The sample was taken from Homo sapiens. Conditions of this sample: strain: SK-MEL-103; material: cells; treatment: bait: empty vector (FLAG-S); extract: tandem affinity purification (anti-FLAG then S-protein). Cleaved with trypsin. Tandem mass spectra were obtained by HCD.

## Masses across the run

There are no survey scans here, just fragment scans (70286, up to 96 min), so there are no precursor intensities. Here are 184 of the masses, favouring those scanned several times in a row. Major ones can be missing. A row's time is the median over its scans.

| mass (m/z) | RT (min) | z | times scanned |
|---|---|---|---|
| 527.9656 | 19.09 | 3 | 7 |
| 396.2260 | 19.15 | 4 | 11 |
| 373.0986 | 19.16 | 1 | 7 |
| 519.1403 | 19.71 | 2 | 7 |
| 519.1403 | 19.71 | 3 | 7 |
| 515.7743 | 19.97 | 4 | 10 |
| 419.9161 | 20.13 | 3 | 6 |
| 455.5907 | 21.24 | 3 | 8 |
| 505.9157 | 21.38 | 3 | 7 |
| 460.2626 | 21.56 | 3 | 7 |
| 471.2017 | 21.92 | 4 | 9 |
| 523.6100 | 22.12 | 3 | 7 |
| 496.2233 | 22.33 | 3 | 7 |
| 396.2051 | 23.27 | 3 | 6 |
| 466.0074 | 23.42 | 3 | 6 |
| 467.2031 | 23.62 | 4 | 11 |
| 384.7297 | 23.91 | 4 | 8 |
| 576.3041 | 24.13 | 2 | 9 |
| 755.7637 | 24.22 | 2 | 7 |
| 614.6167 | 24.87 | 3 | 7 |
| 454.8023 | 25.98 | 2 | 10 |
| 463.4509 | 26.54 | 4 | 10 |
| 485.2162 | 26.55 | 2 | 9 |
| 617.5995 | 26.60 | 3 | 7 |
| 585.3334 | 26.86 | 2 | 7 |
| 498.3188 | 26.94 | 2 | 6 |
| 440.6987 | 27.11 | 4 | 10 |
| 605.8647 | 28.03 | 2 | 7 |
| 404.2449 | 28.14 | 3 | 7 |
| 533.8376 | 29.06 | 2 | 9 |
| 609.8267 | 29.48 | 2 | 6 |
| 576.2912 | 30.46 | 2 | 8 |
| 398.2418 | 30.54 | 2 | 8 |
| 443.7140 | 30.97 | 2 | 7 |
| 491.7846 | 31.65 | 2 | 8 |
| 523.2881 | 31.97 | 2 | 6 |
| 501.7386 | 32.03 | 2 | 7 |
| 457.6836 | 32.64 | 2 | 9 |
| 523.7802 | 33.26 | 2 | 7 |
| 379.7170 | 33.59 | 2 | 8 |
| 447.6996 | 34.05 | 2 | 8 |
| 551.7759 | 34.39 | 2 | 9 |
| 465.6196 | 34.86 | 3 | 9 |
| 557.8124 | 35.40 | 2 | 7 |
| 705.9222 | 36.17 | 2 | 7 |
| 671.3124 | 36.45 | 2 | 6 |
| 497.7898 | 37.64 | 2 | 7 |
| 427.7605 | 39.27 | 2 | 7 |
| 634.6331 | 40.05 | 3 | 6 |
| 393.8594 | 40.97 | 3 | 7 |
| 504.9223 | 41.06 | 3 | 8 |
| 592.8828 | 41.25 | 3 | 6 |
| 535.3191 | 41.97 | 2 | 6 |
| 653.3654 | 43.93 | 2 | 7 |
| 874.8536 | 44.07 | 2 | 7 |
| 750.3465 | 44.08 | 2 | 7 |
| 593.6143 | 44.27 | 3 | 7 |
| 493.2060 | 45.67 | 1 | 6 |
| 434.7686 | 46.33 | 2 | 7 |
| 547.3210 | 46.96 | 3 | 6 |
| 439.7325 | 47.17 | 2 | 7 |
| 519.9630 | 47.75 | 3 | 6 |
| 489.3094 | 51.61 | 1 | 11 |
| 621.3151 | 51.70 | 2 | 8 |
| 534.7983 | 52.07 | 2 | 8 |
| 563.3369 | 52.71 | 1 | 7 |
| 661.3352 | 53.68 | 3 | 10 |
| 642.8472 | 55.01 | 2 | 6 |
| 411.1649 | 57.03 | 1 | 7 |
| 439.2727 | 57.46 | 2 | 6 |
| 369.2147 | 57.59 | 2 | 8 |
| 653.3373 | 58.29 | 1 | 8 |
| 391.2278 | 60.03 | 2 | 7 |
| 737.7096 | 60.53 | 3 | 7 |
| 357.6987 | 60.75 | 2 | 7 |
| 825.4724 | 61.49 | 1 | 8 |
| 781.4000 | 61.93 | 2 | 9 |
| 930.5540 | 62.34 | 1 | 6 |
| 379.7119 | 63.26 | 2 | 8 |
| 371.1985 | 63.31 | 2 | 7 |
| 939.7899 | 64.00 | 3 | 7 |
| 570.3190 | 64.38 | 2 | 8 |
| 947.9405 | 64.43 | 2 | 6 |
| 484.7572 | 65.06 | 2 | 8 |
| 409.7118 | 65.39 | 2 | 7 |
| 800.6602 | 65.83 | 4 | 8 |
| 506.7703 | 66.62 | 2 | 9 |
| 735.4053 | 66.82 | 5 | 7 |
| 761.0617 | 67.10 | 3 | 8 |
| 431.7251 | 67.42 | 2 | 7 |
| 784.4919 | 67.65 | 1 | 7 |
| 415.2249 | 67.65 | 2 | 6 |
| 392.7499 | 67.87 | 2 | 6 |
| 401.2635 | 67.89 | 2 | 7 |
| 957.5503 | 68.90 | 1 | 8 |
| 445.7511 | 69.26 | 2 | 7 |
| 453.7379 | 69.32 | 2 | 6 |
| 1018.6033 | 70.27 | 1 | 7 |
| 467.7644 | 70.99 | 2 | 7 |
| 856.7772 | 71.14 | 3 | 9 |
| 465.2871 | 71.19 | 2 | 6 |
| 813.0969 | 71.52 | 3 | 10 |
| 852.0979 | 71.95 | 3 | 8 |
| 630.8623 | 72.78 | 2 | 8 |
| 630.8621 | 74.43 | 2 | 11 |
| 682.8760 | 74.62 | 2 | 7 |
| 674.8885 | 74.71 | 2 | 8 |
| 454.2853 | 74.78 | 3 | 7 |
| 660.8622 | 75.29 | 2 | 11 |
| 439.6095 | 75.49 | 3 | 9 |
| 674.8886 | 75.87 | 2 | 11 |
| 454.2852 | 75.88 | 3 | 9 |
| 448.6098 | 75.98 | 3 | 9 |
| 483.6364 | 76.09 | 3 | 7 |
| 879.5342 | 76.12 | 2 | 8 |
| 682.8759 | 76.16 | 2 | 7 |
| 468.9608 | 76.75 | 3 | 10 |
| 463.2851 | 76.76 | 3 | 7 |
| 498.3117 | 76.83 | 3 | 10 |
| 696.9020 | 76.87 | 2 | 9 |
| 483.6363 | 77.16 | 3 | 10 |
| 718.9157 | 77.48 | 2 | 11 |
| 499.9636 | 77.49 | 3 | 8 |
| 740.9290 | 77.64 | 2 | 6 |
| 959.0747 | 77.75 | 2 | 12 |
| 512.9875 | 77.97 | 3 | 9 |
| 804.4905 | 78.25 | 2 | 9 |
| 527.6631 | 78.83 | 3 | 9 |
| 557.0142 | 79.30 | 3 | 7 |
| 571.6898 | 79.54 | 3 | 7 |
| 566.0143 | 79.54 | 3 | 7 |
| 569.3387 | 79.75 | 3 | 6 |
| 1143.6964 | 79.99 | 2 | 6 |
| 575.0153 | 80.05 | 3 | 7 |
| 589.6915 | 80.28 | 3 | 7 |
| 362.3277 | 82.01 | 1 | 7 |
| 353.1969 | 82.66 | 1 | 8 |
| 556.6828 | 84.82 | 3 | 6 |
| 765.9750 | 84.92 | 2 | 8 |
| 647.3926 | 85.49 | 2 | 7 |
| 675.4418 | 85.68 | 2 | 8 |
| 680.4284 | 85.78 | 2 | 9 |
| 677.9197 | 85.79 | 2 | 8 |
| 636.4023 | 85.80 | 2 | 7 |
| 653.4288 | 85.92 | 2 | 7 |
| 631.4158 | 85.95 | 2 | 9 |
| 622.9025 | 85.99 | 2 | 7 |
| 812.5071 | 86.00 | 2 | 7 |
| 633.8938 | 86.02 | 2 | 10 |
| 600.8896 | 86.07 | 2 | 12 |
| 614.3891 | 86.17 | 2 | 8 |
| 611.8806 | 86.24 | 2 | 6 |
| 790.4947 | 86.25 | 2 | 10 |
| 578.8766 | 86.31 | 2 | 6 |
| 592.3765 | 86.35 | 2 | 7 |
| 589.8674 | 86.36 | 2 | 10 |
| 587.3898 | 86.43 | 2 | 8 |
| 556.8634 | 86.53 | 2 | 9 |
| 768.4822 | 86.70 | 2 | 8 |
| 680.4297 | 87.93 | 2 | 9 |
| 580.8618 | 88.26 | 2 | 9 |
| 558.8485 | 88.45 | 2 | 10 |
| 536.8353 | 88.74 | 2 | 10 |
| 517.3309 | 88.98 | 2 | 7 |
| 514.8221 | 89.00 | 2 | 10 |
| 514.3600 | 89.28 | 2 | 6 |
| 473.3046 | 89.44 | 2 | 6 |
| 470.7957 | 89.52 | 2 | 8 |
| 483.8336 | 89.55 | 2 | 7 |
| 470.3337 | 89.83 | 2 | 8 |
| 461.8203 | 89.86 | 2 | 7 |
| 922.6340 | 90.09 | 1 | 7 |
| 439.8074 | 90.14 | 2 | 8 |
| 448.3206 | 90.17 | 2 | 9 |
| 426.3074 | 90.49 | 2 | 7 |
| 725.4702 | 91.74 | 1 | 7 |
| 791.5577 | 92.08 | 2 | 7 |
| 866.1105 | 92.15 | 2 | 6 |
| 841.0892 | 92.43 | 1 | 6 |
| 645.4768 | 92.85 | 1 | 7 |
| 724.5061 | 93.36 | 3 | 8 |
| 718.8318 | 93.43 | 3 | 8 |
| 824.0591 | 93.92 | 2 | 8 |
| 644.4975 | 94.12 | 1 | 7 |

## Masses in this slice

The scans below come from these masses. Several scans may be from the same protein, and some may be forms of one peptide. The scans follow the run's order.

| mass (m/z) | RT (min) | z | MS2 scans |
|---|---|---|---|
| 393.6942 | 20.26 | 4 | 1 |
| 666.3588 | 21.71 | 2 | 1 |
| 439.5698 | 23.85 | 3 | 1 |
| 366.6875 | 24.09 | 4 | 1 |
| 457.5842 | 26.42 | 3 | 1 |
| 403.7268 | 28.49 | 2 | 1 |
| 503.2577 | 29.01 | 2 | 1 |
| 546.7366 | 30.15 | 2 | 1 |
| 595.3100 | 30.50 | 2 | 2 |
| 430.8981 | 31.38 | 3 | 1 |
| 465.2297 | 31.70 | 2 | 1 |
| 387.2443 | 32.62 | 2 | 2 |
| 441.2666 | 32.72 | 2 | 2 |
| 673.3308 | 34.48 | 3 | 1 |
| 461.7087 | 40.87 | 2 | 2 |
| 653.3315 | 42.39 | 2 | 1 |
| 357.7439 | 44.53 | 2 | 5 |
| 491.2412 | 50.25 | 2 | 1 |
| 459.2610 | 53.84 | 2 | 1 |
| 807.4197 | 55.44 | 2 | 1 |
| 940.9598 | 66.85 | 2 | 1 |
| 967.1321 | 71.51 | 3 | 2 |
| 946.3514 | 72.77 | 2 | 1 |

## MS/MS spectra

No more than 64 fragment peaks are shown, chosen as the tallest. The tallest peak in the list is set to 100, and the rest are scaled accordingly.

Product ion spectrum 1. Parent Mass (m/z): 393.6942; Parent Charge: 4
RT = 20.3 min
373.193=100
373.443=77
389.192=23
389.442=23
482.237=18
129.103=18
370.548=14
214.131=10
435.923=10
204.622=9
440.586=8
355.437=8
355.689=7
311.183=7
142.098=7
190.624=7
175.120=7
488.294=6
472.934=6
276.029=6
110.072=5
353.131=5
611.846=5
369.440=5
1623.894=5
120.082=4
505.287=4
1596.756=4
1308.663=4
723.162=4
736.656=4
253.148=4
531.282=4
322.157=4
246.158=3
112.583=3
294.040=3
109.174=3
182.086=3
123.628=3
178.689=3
Peak assignments: no assignments
Ranking: not identified

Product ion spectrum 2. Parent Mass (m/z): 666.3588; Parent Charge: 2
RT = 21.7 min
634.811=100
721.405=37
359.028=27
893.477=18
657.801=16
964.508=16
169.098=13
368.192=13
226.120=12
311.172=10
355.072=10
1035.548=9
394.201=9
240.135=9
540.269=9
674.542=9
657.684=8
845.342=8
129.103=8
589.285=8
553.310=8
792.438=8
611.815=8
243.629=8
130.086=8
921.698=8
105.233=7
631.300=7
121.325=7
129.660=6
Peak assignments:
ion	m/z
y1-H2O+	129.103
y1-NH3+	130.086
b3+	226.120
internal APA	240.135
internal APAA	311.172
b5+	368.192
b7+	540.269
y5+	553.310
y7+	721.405
y8+	792.438
y9+	893.477
y10+	964.508
y11+	1035.548
Ranking:
#1 GAPAAATAPAPTAHK (confidence 0.98)
From: Histone H1.10 (H1-10, Q92522)

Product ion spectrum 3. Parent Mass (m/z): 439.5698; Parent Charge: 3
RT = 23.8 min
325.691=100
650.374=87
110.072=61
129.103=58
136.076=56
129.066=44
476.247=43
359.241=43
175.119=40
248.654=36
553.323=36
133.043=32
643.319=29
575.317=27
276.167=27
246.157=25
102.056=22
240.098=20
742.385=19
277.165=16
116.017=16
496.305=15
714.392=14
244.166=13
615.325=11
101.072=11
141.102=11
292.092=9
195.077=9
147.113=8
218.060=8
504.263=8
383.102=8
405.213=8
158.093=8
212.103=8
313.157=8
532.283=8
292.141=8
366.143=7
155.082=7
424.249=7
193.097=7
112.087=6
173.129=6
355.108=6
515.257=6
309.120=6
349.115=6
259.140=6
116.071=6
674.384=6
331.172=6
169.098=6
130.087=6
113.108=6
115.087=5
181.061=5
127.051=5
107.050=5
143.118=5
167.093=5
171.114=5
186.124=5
Peak assignments:
ion	m/z
Q immonium	101.072
E immonium	102.056
R-NH3 immonium	112.087
y1-NH3+	158.093
y1+	175.119
y2-NH3+	259.140
y2+	276.167
b3-H2O+	313.157
b3+	331.172
y3+	405.213
y4+	476.247
b5+	515.257
y5+	575.317
y11++	615.325
b6+	643.319
y6+	674.384
a7+	714.392
b7+	742.385
Ranking:
#1 SSRPSQVVAETR (confidence 0.99)
From: Elongation factor 2 (EEF2, P13639)

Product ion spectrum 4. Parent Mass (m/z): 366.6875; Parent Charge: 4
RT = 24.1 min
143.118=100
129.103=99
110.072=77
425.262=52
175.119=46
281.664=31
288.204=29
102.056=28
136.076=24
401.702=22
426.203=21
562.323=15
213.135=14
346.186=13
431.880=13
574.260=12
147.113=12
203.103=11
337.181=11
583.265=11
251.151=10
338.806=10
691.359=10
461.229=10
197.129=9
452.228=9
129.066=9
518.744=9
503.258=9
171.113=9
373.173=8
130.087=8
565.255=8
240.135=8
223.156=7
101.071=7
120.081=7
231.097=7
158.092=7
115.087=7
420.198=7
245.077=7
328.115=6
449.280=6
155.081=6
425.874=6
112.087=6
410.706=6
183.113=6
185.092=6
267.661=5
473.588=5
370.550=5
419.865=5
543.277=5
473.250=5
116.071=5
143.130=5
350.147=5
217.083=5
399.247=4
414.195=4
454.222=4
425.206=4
Peak assignments:
ion	m/z
E immonium	102.056
H immonium	110.072
R-NH3 immonium	112.087
a2+	143.118
y1-NH3+	158.092
b2+	171.113
y1+	175.119
internal TE-CO	203.103
y3++	213.135
internal DT	217.083
internal HL-CO	223.156
internal TE	231.097
internal ED	245.077
internal HL	251.151
y4++	281.664
y2+	288.204
y5-H2O++	337.181
y5++	346.186
internal KED	373.173
y6-H2O++	401.702
y6++	410.706
y3+	425.262
y10+++	431.880
y7-H2O++	452.228
y7++	461.229
y8++	518.744
b5+	543.277
y4+	562.323
y9-H2O++	574.260
y9++	583.265
y5+	691.359
Ranking:
#1 GIKEDTEEHHLR (confidence 0.99)
From: Heterogeneous nuclear ribonucleoproteins A2/B1 (HNRNPA2B1, P22626) (or a close relative)

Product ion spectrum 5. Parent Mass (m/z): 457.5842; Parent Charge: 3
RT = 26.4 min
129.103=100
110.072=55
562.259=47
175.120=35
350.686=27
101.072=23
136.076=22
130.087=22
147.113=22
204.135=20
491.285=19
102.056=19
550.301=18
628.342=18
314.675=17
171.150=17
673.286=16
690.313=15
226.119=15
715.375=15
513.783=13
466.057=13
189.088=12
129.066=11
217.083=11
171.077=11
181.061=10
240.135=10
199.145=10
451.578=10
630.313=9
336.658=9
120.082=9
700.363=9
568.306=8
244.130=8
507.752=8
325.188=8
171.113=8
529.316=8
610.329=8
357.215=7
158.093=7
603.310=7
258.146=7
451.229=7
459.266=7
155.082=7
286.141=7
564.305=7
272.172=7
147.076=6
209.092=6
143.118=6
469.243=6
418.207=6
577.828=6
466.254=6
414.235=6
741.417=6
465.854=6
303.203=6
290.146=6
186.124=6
Peak assignments:
ion	m/z
E immonium	102.056
H immonium	110.072
y1-H2O+	129.103
y1-NH3+	130.087
y1+	147.113
b2++	158.093
y5++	314.675
precursor-H2O+++	451.578
y4+	491.285
y5-H2O+	610.329
y5+	628.342
b4+	630.313
y6+	741.417
Ranking:
#1 KWEWLHESKK (confidence 0.65)
From: Aurora kinase A- and ninein-interacting protein (AUNIP, Q9H7T9), if the peptide is right
Likely co-fragmented peptide: EKVPGGLQGSQDR (3+, m/z 457.57): y1+ 175.120, b2+ 258.146, y2+ 290.146, b3+ 357.215, y3+ 418.207, y5+ 562.259, b6+ 568.306, y6+ 690.313

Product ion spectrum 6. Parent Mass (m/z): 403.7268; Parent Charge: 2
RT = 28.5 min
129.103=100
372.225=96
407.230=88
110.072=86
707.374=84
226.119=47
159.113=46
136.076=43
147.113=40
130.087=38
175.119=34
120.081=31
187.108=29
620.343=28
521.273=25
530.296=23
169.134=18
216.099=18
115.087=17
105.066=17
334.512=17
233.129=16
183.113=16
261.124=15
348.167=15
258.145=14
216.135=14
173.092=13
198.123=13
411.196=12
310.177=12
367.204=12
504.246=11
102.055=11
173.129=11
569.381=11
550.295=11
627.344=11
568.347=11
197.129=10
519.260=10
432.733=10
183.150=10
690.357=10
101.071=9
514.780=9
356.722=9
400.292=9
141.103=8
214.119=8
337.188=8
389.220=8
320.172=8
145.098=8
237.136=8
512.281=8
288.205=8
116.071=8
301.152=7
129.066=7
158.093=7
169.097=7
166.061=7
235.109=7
Peak assignments:
ion	m/z
y1-H2O+	129.103
y1-NH3+	130.087
Y immonium	136.076
y1+	147.113
a2+	159.113
b2-H2O+	169.097
b2+	187.108
internal SVN	301.152
y2+	310.177
y3-H2O+	389.220
y3+	407.230
y4-NH3+	504.246
y4+	521.273
y5+	620.343
y6+	707.374
Ranking:
#1 VSVNPYK (confidence 0.99)
From: Unconventional myosin-Id (MYO1D, O94832)

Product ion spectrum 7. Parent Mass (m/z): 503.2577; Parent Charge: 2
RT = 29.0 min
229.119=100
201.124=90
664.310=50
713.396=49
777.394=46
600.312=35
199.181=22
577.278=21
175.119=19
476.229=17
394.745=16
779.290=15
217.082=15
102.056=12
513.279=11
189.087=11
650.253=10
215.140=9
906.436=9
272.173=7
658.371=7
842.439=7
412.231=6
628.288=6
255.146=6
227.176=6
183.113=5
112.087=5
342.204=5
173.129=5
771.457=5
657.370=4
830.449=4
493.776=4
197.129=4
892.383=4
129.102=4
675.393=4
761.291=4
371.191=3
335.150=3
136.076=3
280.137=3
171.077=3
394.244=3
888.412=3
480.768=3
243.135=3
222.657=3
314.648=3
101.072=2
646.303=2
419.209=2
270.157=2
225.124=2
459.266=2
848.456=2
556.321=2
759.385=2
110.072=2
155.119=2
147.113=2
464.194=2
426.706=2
Peak assignments:
ion	m/z
E immonium	102.056
R-NH3 immonium	112.087
internal ST-H2O	171.077
y1+	175.119
internal ST	189.087
a2+	201.124
internal EL-CO	215.140
internal EL-H2O	225.124
b2+	229.119
internal EL	243.135
y2-NH3+	255.146
y2+	272.173
y5-H2O++	280.137
b3+	342.204
y4-CH4SO+	412.231
y3+	419.209
y4+	476.229
y5-CH4SO+	513.279
y5+	577.278
y6-CH4SO+	600.312
y6-H2O+	646.303
y6+	664.310
y7-CH4SO+	713.396
y7-H2O+	759.385
y7+	777.394
y8-CH4SO+	842.439
y8+	906.436
Ranking:
#1 VELSTGM[Oxidation]PR (confidence 0.99)
From: Serine/arginine-rich splicing factor 7 (SRSF7, Q16629)

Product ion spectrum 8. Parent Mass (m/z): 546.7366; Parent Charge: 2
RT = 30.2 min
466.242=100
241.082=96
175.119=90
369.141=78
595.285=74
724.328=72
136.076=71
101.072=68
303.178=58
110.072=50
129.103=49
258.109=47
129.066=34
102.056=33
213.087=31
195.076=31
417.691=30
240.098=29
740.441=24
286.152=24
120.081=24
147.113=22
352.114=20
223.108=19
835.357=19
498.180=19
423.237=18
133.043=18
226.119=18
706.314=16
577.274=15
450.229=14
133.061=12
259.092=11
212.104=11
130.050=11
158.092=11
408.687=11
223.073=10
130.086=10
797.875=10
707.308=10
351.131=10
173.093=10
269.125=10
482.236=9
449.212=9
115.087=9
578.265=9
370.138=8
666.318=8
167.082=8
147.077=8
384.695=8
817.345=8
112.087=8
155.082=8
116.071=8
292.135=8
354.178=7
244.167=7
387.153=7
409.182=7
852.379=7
Peak assignments:
ion	m/z
Q immonium	101.072
E immonium	102.056
R-NH3 immonium	112.087
Y immonium	136.076
y1-NH3+	158.092
y1+	175.119
a2+	213.087
b2-H2O+	223.073
internal EQ-H2O	240.098
b2+	241.082
internal EQ	258.109
internal EE	259.092
y2-NH3+	286.152
y2+	303.178
b3-H2O+	351.131
b3-NH3+	352.114
b3+	369.141
internal EQE	387.153
y6-H2O++	417.691
y3-NH3+	449.212
y3+	466.242
b4+	498.180
y4-H2O+	577.274
y4+	595.285
y5-H2O+	706.314
y5+	724.328
y6-NH3+	835.357
y6+	852.379
Ranking:
#1 [Gln->pyro-Glu]-QEQEEYQR (confidence 0.99)
From: Unconventional myosin-Id (MYO1D, O94832)

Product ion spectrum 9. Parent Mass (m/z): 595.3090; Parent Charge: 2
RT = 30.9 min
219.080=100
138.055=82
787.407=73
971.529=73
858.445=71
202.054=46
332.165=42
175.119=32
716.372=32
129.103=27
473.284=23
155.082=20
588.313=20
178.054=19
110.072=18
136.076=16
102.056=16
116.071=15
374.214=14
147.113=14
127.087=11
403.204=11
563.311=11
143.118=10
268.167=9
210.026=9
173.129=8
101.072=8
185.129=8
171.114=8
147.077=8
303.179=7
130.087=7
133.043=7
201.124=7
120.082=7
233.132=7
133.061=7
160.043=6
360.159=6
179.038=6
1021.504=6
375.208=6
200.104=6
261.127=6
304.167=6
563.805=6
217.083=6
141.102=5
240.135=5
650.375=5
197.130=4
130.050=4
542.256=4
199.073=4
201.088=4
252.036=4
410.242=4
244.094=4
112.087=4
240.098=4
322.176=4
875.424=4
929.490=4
Peak assignments:
ion	m/z
Q immonium	101.072
R-NH3 immonium	112.087
internal VA-CO	143.118
b2-CH4SO+	155.082
internal VA	171.114
y1+	175.119
internal LA	185.129
internal AQ	200.104
b2+	219.080
internal M[Oxidation]L-CO	233.132
internal QD	244.094
internal M[Oxidation]L	261.127
b3-CH4SO+	268.167
y2+	303.179
a3+	304.167
b3+	332.165
y3+	374.214
a4+	375.208
b4+	403.204
b5-CH4SO+	410.242
y4+	473.284
y5+	588.313
y6+	716.372
y7+	787.407
y8+	858.445
y9+	971.529
Ranking:
#1 AM[Oxidation]LAAQDVAQR (confidence 0.99)
From: Small ribosomal subunit protein uS11 (RPS14, P62263)

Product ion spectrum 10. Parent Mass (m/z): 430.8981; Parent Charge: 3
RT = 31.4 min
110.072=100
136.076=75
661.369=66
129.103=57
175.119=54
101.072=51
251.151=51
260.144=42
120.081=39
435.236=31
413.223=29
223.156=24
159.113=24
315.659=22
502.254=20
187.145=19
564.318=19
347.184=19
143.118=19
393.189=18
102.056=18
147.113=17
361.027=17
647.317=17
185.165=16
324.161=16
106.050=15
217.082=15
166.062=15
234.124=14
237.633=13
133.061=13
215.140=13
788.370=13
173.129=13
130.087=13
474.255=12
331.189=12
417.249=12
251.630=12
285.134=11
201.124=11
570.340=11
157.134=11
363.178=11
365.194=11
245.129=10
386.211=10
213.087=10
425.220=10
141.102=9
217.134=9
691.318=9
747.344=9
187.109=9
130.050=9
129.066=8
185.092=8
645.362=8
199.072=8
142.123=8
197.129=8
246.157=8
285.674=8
Peak assignments:
ion	m/z
Q immonium	101.072
E immonium	102.056
H immonium	110.072
F immonium	120.081
y1+	175.119
a2+	223.156
b2+	251.151
b4++	251.630
b5++	315.659
y5++	331.189
b3-H2O+	347.184
internal HQP	363.178
b3+	365.194
y6-H2O++	386.211
y3+	417.249
precursor-NH3+++	425.220
a4+	474.255
b4+	502.254
y4+	564.318
y5+	661.369
Ranking:
#1 HINHQPFLER (confidence 0.99)
From: Probable ATP-dependent RNA helicase DDX5 (DDX5, P17844)

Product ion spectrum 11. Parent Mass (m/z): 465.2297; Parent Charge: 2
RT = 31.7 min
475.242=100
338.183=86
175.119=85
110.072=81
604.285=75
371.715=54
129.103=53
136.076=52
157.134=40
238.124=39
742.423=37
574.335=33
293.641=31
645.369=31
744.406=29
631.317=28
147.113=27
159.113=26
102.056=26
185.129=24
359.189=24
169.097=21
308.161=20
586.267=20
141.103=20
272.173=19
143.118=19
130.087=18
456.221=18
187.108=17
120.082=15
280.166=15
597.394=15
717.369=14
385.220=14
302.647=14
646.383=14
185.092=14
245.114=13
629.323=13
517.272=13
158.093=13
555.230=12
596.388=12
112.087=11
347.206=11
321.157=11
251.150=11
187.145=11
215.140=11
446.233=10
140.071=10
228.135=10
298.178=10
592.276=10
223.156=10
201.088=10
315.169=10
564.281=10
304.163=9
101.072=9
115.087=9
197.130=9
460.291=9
Peak assignments:
ion	m/z
a1+	102.056
H immonium	110.072
R-NH3 immonium	112.087
Y immonium	136.076
y1-NH3+	158.093
y1+	175.119
internal PV	197.130
y4-H2O++	293.641
a3+	298.178
y4++	302.647
b3-H2O+	308.161
y2-NH3+	321.157
y2+	338.183
precursor-H2O++	456.221
y3+	475.242
a5+	564.281
b5+	592.276
y4+	604.285
Ranking:
#1 EPVEHYR (confidence 0.90)
From: Lysoplasmalogenase TMEM86A (TMEM86A, Q8N2M4)

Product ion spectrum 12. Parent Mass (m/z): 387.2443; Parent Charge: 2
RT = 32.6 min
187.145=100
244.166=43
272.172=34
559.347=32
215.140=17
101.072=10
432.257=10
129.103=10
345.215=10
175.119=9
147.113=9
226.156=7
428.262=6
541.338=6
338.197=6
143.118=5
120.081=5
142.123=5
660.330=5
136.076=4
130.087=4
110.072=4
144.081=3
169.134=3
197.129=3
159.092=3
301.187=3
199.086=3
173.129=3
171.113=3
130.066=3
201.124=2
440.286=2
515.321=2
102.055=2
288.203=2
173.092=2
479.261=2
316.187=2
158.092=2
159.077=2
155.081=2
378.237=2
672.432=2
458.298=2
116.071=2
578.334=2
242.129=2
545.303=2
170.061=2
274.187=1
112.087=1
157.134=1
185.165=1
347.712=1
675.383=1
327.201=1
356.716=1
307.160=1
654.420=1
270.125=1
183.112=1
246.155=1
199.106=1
Peak assignments:
ion	m/z
y1-H2O+	129.103
y1-NH3+	130.087
y1+	147.113
a2+	187.145
b2-H2O+	197.129
b2+	215.140
y2-H2O+	226.156
y2+	244.166
b3+	316.187
y3-H2O+	327.201
y3+	345.215
precursor-H2O++	378.237
y4-H2O+	440.286
y4+	458.298
y5-H2O+	541.338
y5+	559.347
y6-H2O+	654.420
y6+	672.432
Ranking:
#1 TITLTPK (confidence 0.99)

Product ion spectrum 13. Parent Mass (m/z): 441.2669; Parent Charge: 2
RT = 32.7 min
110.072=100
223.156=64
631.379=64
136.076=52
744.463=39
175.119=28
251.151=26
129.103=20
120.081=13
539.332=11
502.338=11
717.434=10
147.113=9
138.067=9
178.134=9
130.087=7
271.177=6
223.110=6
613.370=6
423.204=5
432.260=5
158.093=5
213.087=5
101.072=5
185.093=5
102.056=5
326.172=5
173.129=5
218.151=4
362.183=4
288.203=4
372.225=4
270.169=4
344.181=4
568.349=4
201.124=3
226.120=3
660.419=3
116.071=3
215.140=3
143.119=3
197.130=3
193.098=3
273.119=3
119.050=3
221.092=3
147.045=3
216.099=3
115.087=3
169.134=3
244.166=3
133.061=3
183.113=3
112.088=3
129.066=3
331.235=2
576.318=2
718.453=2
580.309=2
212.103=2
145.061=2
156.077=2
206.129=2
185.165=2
Peak assignments:
ion	m/z
E immonium	102.056
H immonium	110.072
R-NH3 immonium	112.088
y1-NH3+	158.093
y1+	175.119
internal TI-H2O	197.130
internal TI	215.140
a2+	223.156
b2+	251.151
y2-NH3+	271.177
y2+	288.203
internal IET-H2O	326.172
internal IET	344.181
b3-H2O+	362.183
precursor-H2O++	432.260
y4+	502.338
b5-H2O+	576.318
y5-H2O+	613.370
y5+	631.379
y6+	744.463
Ranking:
#1 HIETILR (confidence 0.99)

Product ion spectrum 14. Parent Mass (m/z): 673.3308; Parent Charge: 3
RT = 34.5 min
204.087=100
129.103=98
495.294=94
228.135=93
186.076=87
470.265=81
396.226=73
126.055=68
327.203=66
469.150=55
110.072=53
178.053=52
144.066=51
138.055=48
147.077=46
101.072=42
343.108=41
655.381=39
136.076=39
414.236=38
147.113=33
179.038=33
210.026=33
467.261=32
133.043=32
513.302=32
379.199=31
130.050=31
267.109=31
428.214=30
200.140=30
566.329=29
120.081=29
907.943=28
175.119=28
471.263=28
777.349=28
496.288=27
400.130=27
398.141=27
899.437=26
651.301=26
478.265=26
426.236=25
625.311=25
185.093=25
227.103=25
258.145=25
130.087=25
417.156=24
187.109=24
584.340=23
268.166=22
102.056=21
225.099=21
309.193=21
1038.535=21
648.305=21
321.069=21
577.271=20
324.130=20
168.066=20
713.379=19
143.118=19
Peak assignments:
ion	m/z
a1+	102.056
H immonium	110.072
y1-H2O+	129.103
y1-NH3+	130.087
oxonium HexNAc fragment	138.055
oxonium HexNAc fragment	144.066
y1+	147.113
oxonium HexNAc-2H2O	168.066
oxonium HexNAc-H2O	186.076
y3++	187.109
oxonium HexNAc	204.087
internal GVA	228.135
y2-H2O+	258.145
b2+	267.109
b3+	324.130
y4+	470.265
b6+	577.271
y6-NH3+	625.311
b7+	648.305
y7+	713.379
b8+	777.349
Y0++	907.943
y10+	1038.535
Ranking:
#1 EHGPGVAEPEVAT[Glycan:O-HexNAc1]APPEK (confidence 0.90)
From: Latent-transforming growth factor beta-binding protein 1 (LTBP1, Q14766)

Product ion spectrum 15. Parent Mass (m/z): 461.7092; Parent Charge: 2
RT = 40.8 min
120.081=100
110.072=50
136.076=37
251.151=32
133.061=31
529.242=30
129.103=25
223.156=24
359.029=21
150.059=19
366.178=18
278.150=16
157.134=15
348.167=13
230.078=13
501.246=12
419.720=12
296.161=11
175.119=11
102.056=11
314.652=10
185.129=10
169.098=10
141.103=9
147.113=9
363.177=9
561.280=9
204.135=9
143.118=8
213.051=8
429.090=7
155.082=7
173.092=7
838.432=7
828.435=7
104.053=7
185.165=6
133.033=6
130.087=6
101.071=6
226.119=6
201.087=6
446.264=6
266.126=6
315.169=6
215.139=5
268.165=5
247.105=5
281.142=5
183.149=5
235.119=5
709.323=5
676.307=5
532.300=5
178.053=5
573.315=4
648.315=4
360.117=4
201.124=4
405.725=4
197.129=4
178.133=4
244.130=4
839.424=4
Peak assignments:
ion	m/z
H immonium	110.072
F immonium	120.081
y1+	133.061
Y immonium	136.076
a2+	223.156
y2-NH3+	230.078
y2+	247.105
b2+	251.151
b3-H2O+	348.167
b3+	366.178
a4+	501.246
b4+	529.242
a5+	648.315
b5+	676.307
Ranking:
#1 HIDYFNN (confidence 0.95)
From: Unconventional myosin-Id (MYO1D, O94832) (or a close relative)

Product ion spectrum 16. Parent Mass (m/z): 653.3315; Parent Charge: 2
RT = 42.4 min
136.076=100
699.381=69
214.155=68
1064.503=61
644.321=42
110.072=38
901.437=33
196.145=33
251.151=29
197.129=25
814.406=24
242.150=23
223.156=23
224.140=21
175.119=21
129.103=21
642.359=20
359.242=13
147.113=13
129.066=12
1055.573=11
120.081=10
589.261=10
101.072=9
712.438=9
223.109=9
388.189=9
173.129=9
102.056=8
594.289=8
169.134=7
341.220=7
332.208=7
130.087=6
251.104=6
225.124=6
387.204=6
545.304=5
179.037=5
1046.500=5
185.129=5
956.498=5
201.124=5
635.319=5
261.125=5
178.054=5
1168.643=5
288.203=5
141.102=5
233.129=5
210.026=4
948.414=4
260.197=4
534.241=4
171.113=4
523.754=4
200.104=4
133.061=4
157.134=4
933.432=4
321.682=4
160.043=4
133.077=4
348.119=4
Peak assignments:
ion	m/z
a1+	101.072
E immonium	102.056
Y immonium	136.076
internal AL-CO	157.134
y1+	175.119
internal AL	185.129
a2+	214.155
internal YS-CO	223.109
b2-H2O+	224.140
b2-NH3+	225.124
b2+	242.150
internal YS	251.104
y2+	288.203
y6++	321.682
y3+	359.242
b3-H2O+	387.204
b3-NH3+	388.189
y10-H2O++	523.754
y5+	545.304
b5-H2O+	589.261
y6+	642.359
precursor-H2O++	644.321
y7+	699.381
y8+	814.406
y9+	901.437
y10-H2O+	1046.500
y10+	1064.503
Ranking:
#1 QIYSDGPGEALR (confidence 0.99)
From: ATP-dependent RNA helicase DDX3X (DDX3X, O00571)

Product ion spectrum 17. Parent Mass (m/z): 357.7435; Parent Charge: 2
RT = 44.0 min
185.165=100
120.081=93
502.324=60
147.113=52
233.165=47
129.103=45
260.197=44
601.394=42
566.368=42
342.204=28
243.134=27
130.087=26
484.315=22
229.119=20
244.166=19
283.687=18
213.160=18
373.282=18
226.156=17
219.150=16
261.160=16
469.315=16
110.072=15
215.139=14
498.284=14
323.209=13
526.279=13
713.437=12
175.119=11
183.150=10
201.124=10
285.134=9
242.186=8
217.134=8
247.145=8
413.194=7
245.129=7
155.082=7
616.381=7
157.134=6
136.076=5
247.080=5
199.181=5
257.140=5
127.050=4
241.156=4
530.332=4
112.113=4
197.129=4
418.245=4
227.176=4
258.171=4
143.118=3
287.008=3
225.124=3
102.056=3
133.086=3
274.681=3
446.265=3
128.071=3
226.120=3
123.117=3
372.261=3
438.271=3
Peak assignments: no assignments
Ranking: unidentified

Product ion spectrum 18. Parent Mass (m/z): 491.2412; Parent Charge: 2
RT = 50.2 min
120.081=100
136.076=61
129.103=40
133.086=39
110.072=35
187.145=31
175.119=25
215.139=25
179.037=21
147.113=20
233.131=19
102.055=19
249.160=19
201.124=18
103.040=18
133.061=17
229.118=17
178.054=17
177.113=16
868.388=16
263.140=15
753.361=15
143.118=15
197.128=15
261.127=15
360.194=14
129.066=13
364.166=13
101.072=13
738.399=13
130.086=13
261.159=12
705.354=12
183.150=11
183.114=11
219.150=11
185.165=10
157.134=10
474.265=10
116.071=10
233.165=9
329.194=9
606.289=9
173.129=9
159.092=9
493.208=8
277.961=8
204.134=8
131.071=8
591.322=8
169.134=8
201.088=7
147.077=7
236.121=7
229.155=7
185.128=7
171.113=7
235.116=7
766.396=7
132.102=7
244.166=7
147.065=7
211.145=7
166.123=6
Peak assignments:
ion	m/z
E immonium	102.055
F immonium	120.081
y1-H2O+	129.103
y1-NH3+	130.086
y1+	147.113
a2+	201.124
y2+	204.134
b2+	229.118
y3+	364.166
y4+	493.208
y5+	606.289
y6+	753.361
y7+	868.388
Ranking:
#1 IDFLEC[Carbamidomethyl]GK (confidence 0.98)
From: Probable ATP-dependent RNA helicase DDX5 (DDX5, P17844)

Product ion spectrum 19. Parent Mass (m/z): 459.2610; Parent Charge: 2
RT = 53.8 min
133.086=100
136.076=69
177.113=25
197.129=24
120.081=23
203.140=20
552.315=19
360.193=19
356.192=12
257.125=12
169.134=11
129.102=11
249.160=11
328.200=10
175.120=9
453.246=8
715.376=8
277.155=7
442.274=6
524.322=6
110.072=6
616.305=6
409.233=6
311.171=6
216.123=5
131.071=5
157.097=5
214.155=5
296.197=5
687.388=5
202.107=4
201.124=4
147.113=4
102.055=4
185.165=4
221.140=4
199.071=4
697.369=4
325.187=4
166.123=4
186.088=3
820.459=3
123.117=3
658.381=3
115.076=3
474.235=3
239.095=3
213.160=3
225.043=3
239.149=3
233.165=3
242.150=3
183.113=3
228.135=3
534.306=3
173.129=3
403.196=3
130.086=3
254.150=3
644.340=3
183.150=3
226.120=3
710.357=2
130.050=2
Peak assignments:
ion	m/z
a2+	129.102
Y immonium	136.076
b2+	157.097
internal GAG	186.088
y2+	203.140
internal GAP	226.120
b3+	228.135
internal GAGA	257.125
internal GAPV	325.187
a5+	328.200
b5+	356.192
internal PVY	360.193
b6+	453.246
a7+	524.322
b7-H2O+	534.306
b7+	552.315
a8+	687.388
b8-H2O+	697.369
b8+	715.376
Ranking:
#1 VGAGAPVYLA (confidence 0.99)
From: Histone H2A type 1-B/E (H2AC4, P04908) (or a close relative)

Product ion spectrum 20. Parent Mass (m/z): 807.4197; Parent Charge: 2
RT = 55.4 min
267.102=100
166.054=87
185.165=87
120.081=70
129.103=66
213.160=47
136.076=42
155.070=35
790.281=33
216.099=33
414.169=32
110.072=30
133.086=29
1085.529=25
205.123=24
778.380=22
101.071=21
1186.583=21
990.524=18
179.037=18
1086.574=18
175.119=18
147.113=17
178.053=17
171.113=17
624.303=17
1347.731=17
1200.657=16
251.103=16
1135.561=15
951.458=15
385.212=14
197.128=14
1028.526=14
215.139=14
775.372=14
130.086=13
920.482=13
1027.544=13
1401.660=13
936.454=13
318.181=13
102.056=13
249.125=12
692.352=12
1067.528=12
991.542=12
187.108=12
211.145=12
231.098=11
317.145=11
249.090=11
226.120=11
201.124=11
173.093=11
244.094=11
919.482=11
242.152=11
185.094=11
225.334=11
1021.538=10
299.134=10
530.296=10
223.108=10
Peak assignments: no assignments
Ranking: unassigned

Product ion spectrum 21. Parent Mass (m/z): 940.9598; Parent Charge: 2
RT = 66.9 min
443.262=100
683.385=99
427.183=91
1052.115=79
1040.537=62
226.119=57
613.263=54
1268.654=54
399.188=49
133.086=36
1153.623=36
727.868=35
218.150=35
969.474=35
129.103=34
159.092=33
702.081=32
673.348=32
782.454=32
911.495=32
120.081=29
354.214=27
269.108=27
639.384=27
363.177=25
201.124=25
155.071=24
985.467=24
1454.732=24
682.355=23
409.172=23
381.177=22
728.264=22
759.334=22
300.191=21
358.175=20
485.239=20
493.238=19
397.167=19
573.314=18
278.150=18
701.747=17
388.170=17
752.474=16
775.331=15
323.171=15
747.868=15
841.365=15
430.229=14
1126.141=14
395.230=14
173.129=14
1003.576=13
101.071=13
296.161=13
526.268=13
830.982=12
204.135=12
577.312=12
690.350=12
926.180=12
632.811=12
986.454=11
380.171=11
Peak assignments:
ion	m/z
Q immonium	101.071
y1-H2O+	129.103
W immonium	159.092
y2+	204.135
a4+	399.188
b4-H2O+	409.172
b4+	427.183
y4+	430.229
y10++	577.312
b5+	613.263
y6+	683.385
y12++	727.868
y7+	782.454
y8+	911.495
y9+	1040.537
y10+	1153.623
y11+	1268.654
y12+	1454.732
Ranking:
#1 [Gln->pyro-Glu]-QDTVWDIEEVPRPEGK (confidence 0.99)
From: Trinucleotide repeat-containing gene 6B protein (TNRC6B, Q9UPQ9)

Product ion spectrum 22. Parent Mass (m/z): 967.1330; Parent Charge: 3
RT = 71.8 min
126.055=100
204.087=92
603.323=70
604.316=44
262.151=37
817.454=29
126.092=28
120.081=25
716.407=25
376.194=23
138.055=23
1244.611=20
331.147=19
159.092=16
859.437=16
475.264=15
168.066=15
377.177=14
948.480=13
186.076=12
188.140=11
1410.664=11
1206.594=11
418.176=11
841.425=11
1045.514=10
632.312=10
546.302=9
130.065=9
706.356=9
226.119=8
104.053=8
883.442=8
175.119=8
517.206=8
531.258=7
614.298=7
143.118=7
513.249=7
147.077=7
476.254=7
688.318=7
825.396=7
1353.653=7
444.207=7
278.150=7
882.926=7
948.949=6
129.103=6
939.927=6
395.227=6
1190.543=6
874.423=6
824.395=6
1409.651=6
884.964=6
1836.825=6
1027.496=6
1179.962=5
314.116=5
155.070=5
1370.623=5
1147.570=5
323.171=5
Peak assignments:
ion	m/z
M immonium	104.053
F immonium	120.081
y1+	175.119
y4+	475.264
b4+	513.249
y5+	603.323
y6+	716.407
y9+	1147.570
b11+	1409.651
b11+ M+1	1410.664
Ranking:
#1 DHLFFVM[Oxidation]EFLNGGDLMYHIQDKGR isolated at M+1 (confidence 0.45)
#2 DHLFFVM[Oxidation]EFLN[Deamidated]GGDLMYHIQDKGR (confidence 0.25)
From: Protein kinase C delta type (PRKCD, Q05655), if the peptide is right

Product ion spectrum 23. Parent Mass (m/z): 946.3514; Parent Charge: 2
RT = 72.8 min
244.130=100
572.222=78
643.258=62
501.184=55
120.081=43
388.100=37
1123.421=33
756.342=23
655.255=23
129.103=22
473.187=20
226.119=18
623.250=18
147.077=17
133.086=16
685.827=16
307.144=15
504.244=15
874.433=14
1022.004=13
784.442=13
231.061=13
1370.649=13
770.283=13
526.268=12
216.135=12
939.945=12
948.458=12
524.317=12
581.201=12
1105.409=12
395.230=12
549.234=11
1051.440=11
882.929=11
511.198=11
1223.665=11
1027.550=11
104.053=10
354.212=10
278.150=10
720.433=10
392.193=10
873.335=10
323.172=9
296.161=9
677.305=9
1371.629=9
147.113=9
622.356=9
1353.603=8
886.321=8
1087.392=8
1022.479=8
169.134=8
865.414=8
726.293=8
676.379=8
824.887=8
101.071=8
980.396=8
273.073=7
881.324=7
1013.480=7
Peak assignments: no assignments
Ranking: unknown

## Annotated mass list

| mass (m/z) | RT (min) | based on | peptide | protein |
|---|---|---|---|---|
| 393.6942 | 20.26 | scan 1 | unassigned | - |
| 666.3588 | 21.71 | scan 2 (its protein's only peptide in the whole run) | GAPAAATAPAPTAHK | H1-10 (rests on one peptide) |
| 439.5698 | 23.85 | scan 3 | SSRPSQVVAETR | EEF2 |
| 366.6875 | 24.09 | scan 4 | GIKEDTEEHHLR | HNRNPA2B1 (or a close relative) |
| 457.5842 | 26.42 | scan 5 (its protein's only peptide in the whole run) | KWEWLHESKK (uncertain) | AUNIP, if the peptide is right (rests on one peptide) |
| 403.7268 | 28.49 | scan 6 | VSVNPYK | MYO1D |
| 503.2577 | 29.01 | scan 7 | VELSTGM[Oxidation]PR | SRSF7 |
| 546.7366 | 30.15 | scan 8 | [Gln->pyro-Glu]-QEQEEYQR | MYO1D |
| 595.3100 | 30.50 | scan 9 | AM[Oxidation]LAAQDVAQR | RPS14 |
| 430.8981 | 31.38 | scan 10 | HINHQPFLER | DDX5 |
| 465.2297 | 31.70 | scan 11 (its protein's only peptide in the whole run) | EPVEHYR | TMEM86A (rests on one peptide) |
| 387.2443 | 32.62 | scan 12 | TITLTPK | - |
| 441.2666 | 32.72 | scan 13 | HIETILR | - |
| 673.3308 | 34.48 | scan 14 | EHGPGVAEPEVAT[Glycan:O-HexNAc1]APPEK | LTBP1 |
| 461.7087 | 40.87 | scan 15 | HIDYFNN | MYO1D (or a close relative) |
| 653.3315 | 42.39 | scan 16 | QIYSDGPGEALR | DDX3X |
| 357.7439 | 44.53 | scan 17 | unassigned | - |
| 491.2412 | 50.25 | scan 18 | IDFLEC[Carbamidomethyl]GK | DDX5 |
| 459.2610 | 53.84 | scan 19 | VGAGAPVYLA | H2AC4 (or a close relative) |
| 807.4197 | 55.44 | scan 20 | unassigned | - |
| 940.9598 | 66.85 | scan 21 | [Gln->pyro-Glu]-QDTVWDIEEVPRPEGK | TNRC6B |
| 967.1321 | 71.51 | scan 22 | DHLFFVM[Oxidation]EFLNGGDLMYHIQDKGR isolated at M+1 (only a guess) | PRKCD, if the peptide is right |
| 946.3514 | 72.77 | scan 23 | unassigned | - |

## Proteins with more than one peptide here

- Scans 6, 8 and 15: 3 peptides of Unconventional myosin-Id (MYO1D, O94832). These scans cover residues 47-53, 418-425 and 432-438 of its 1006 residues. 1 of the peptides could also come from a close relative.
- Scans 10 and 18: 2 peptides of Probable ATP-dependent RNA helicase DDX5 (DDX5, P17844). These scans cover residues 155-164 and 229-236 of its 614 residues.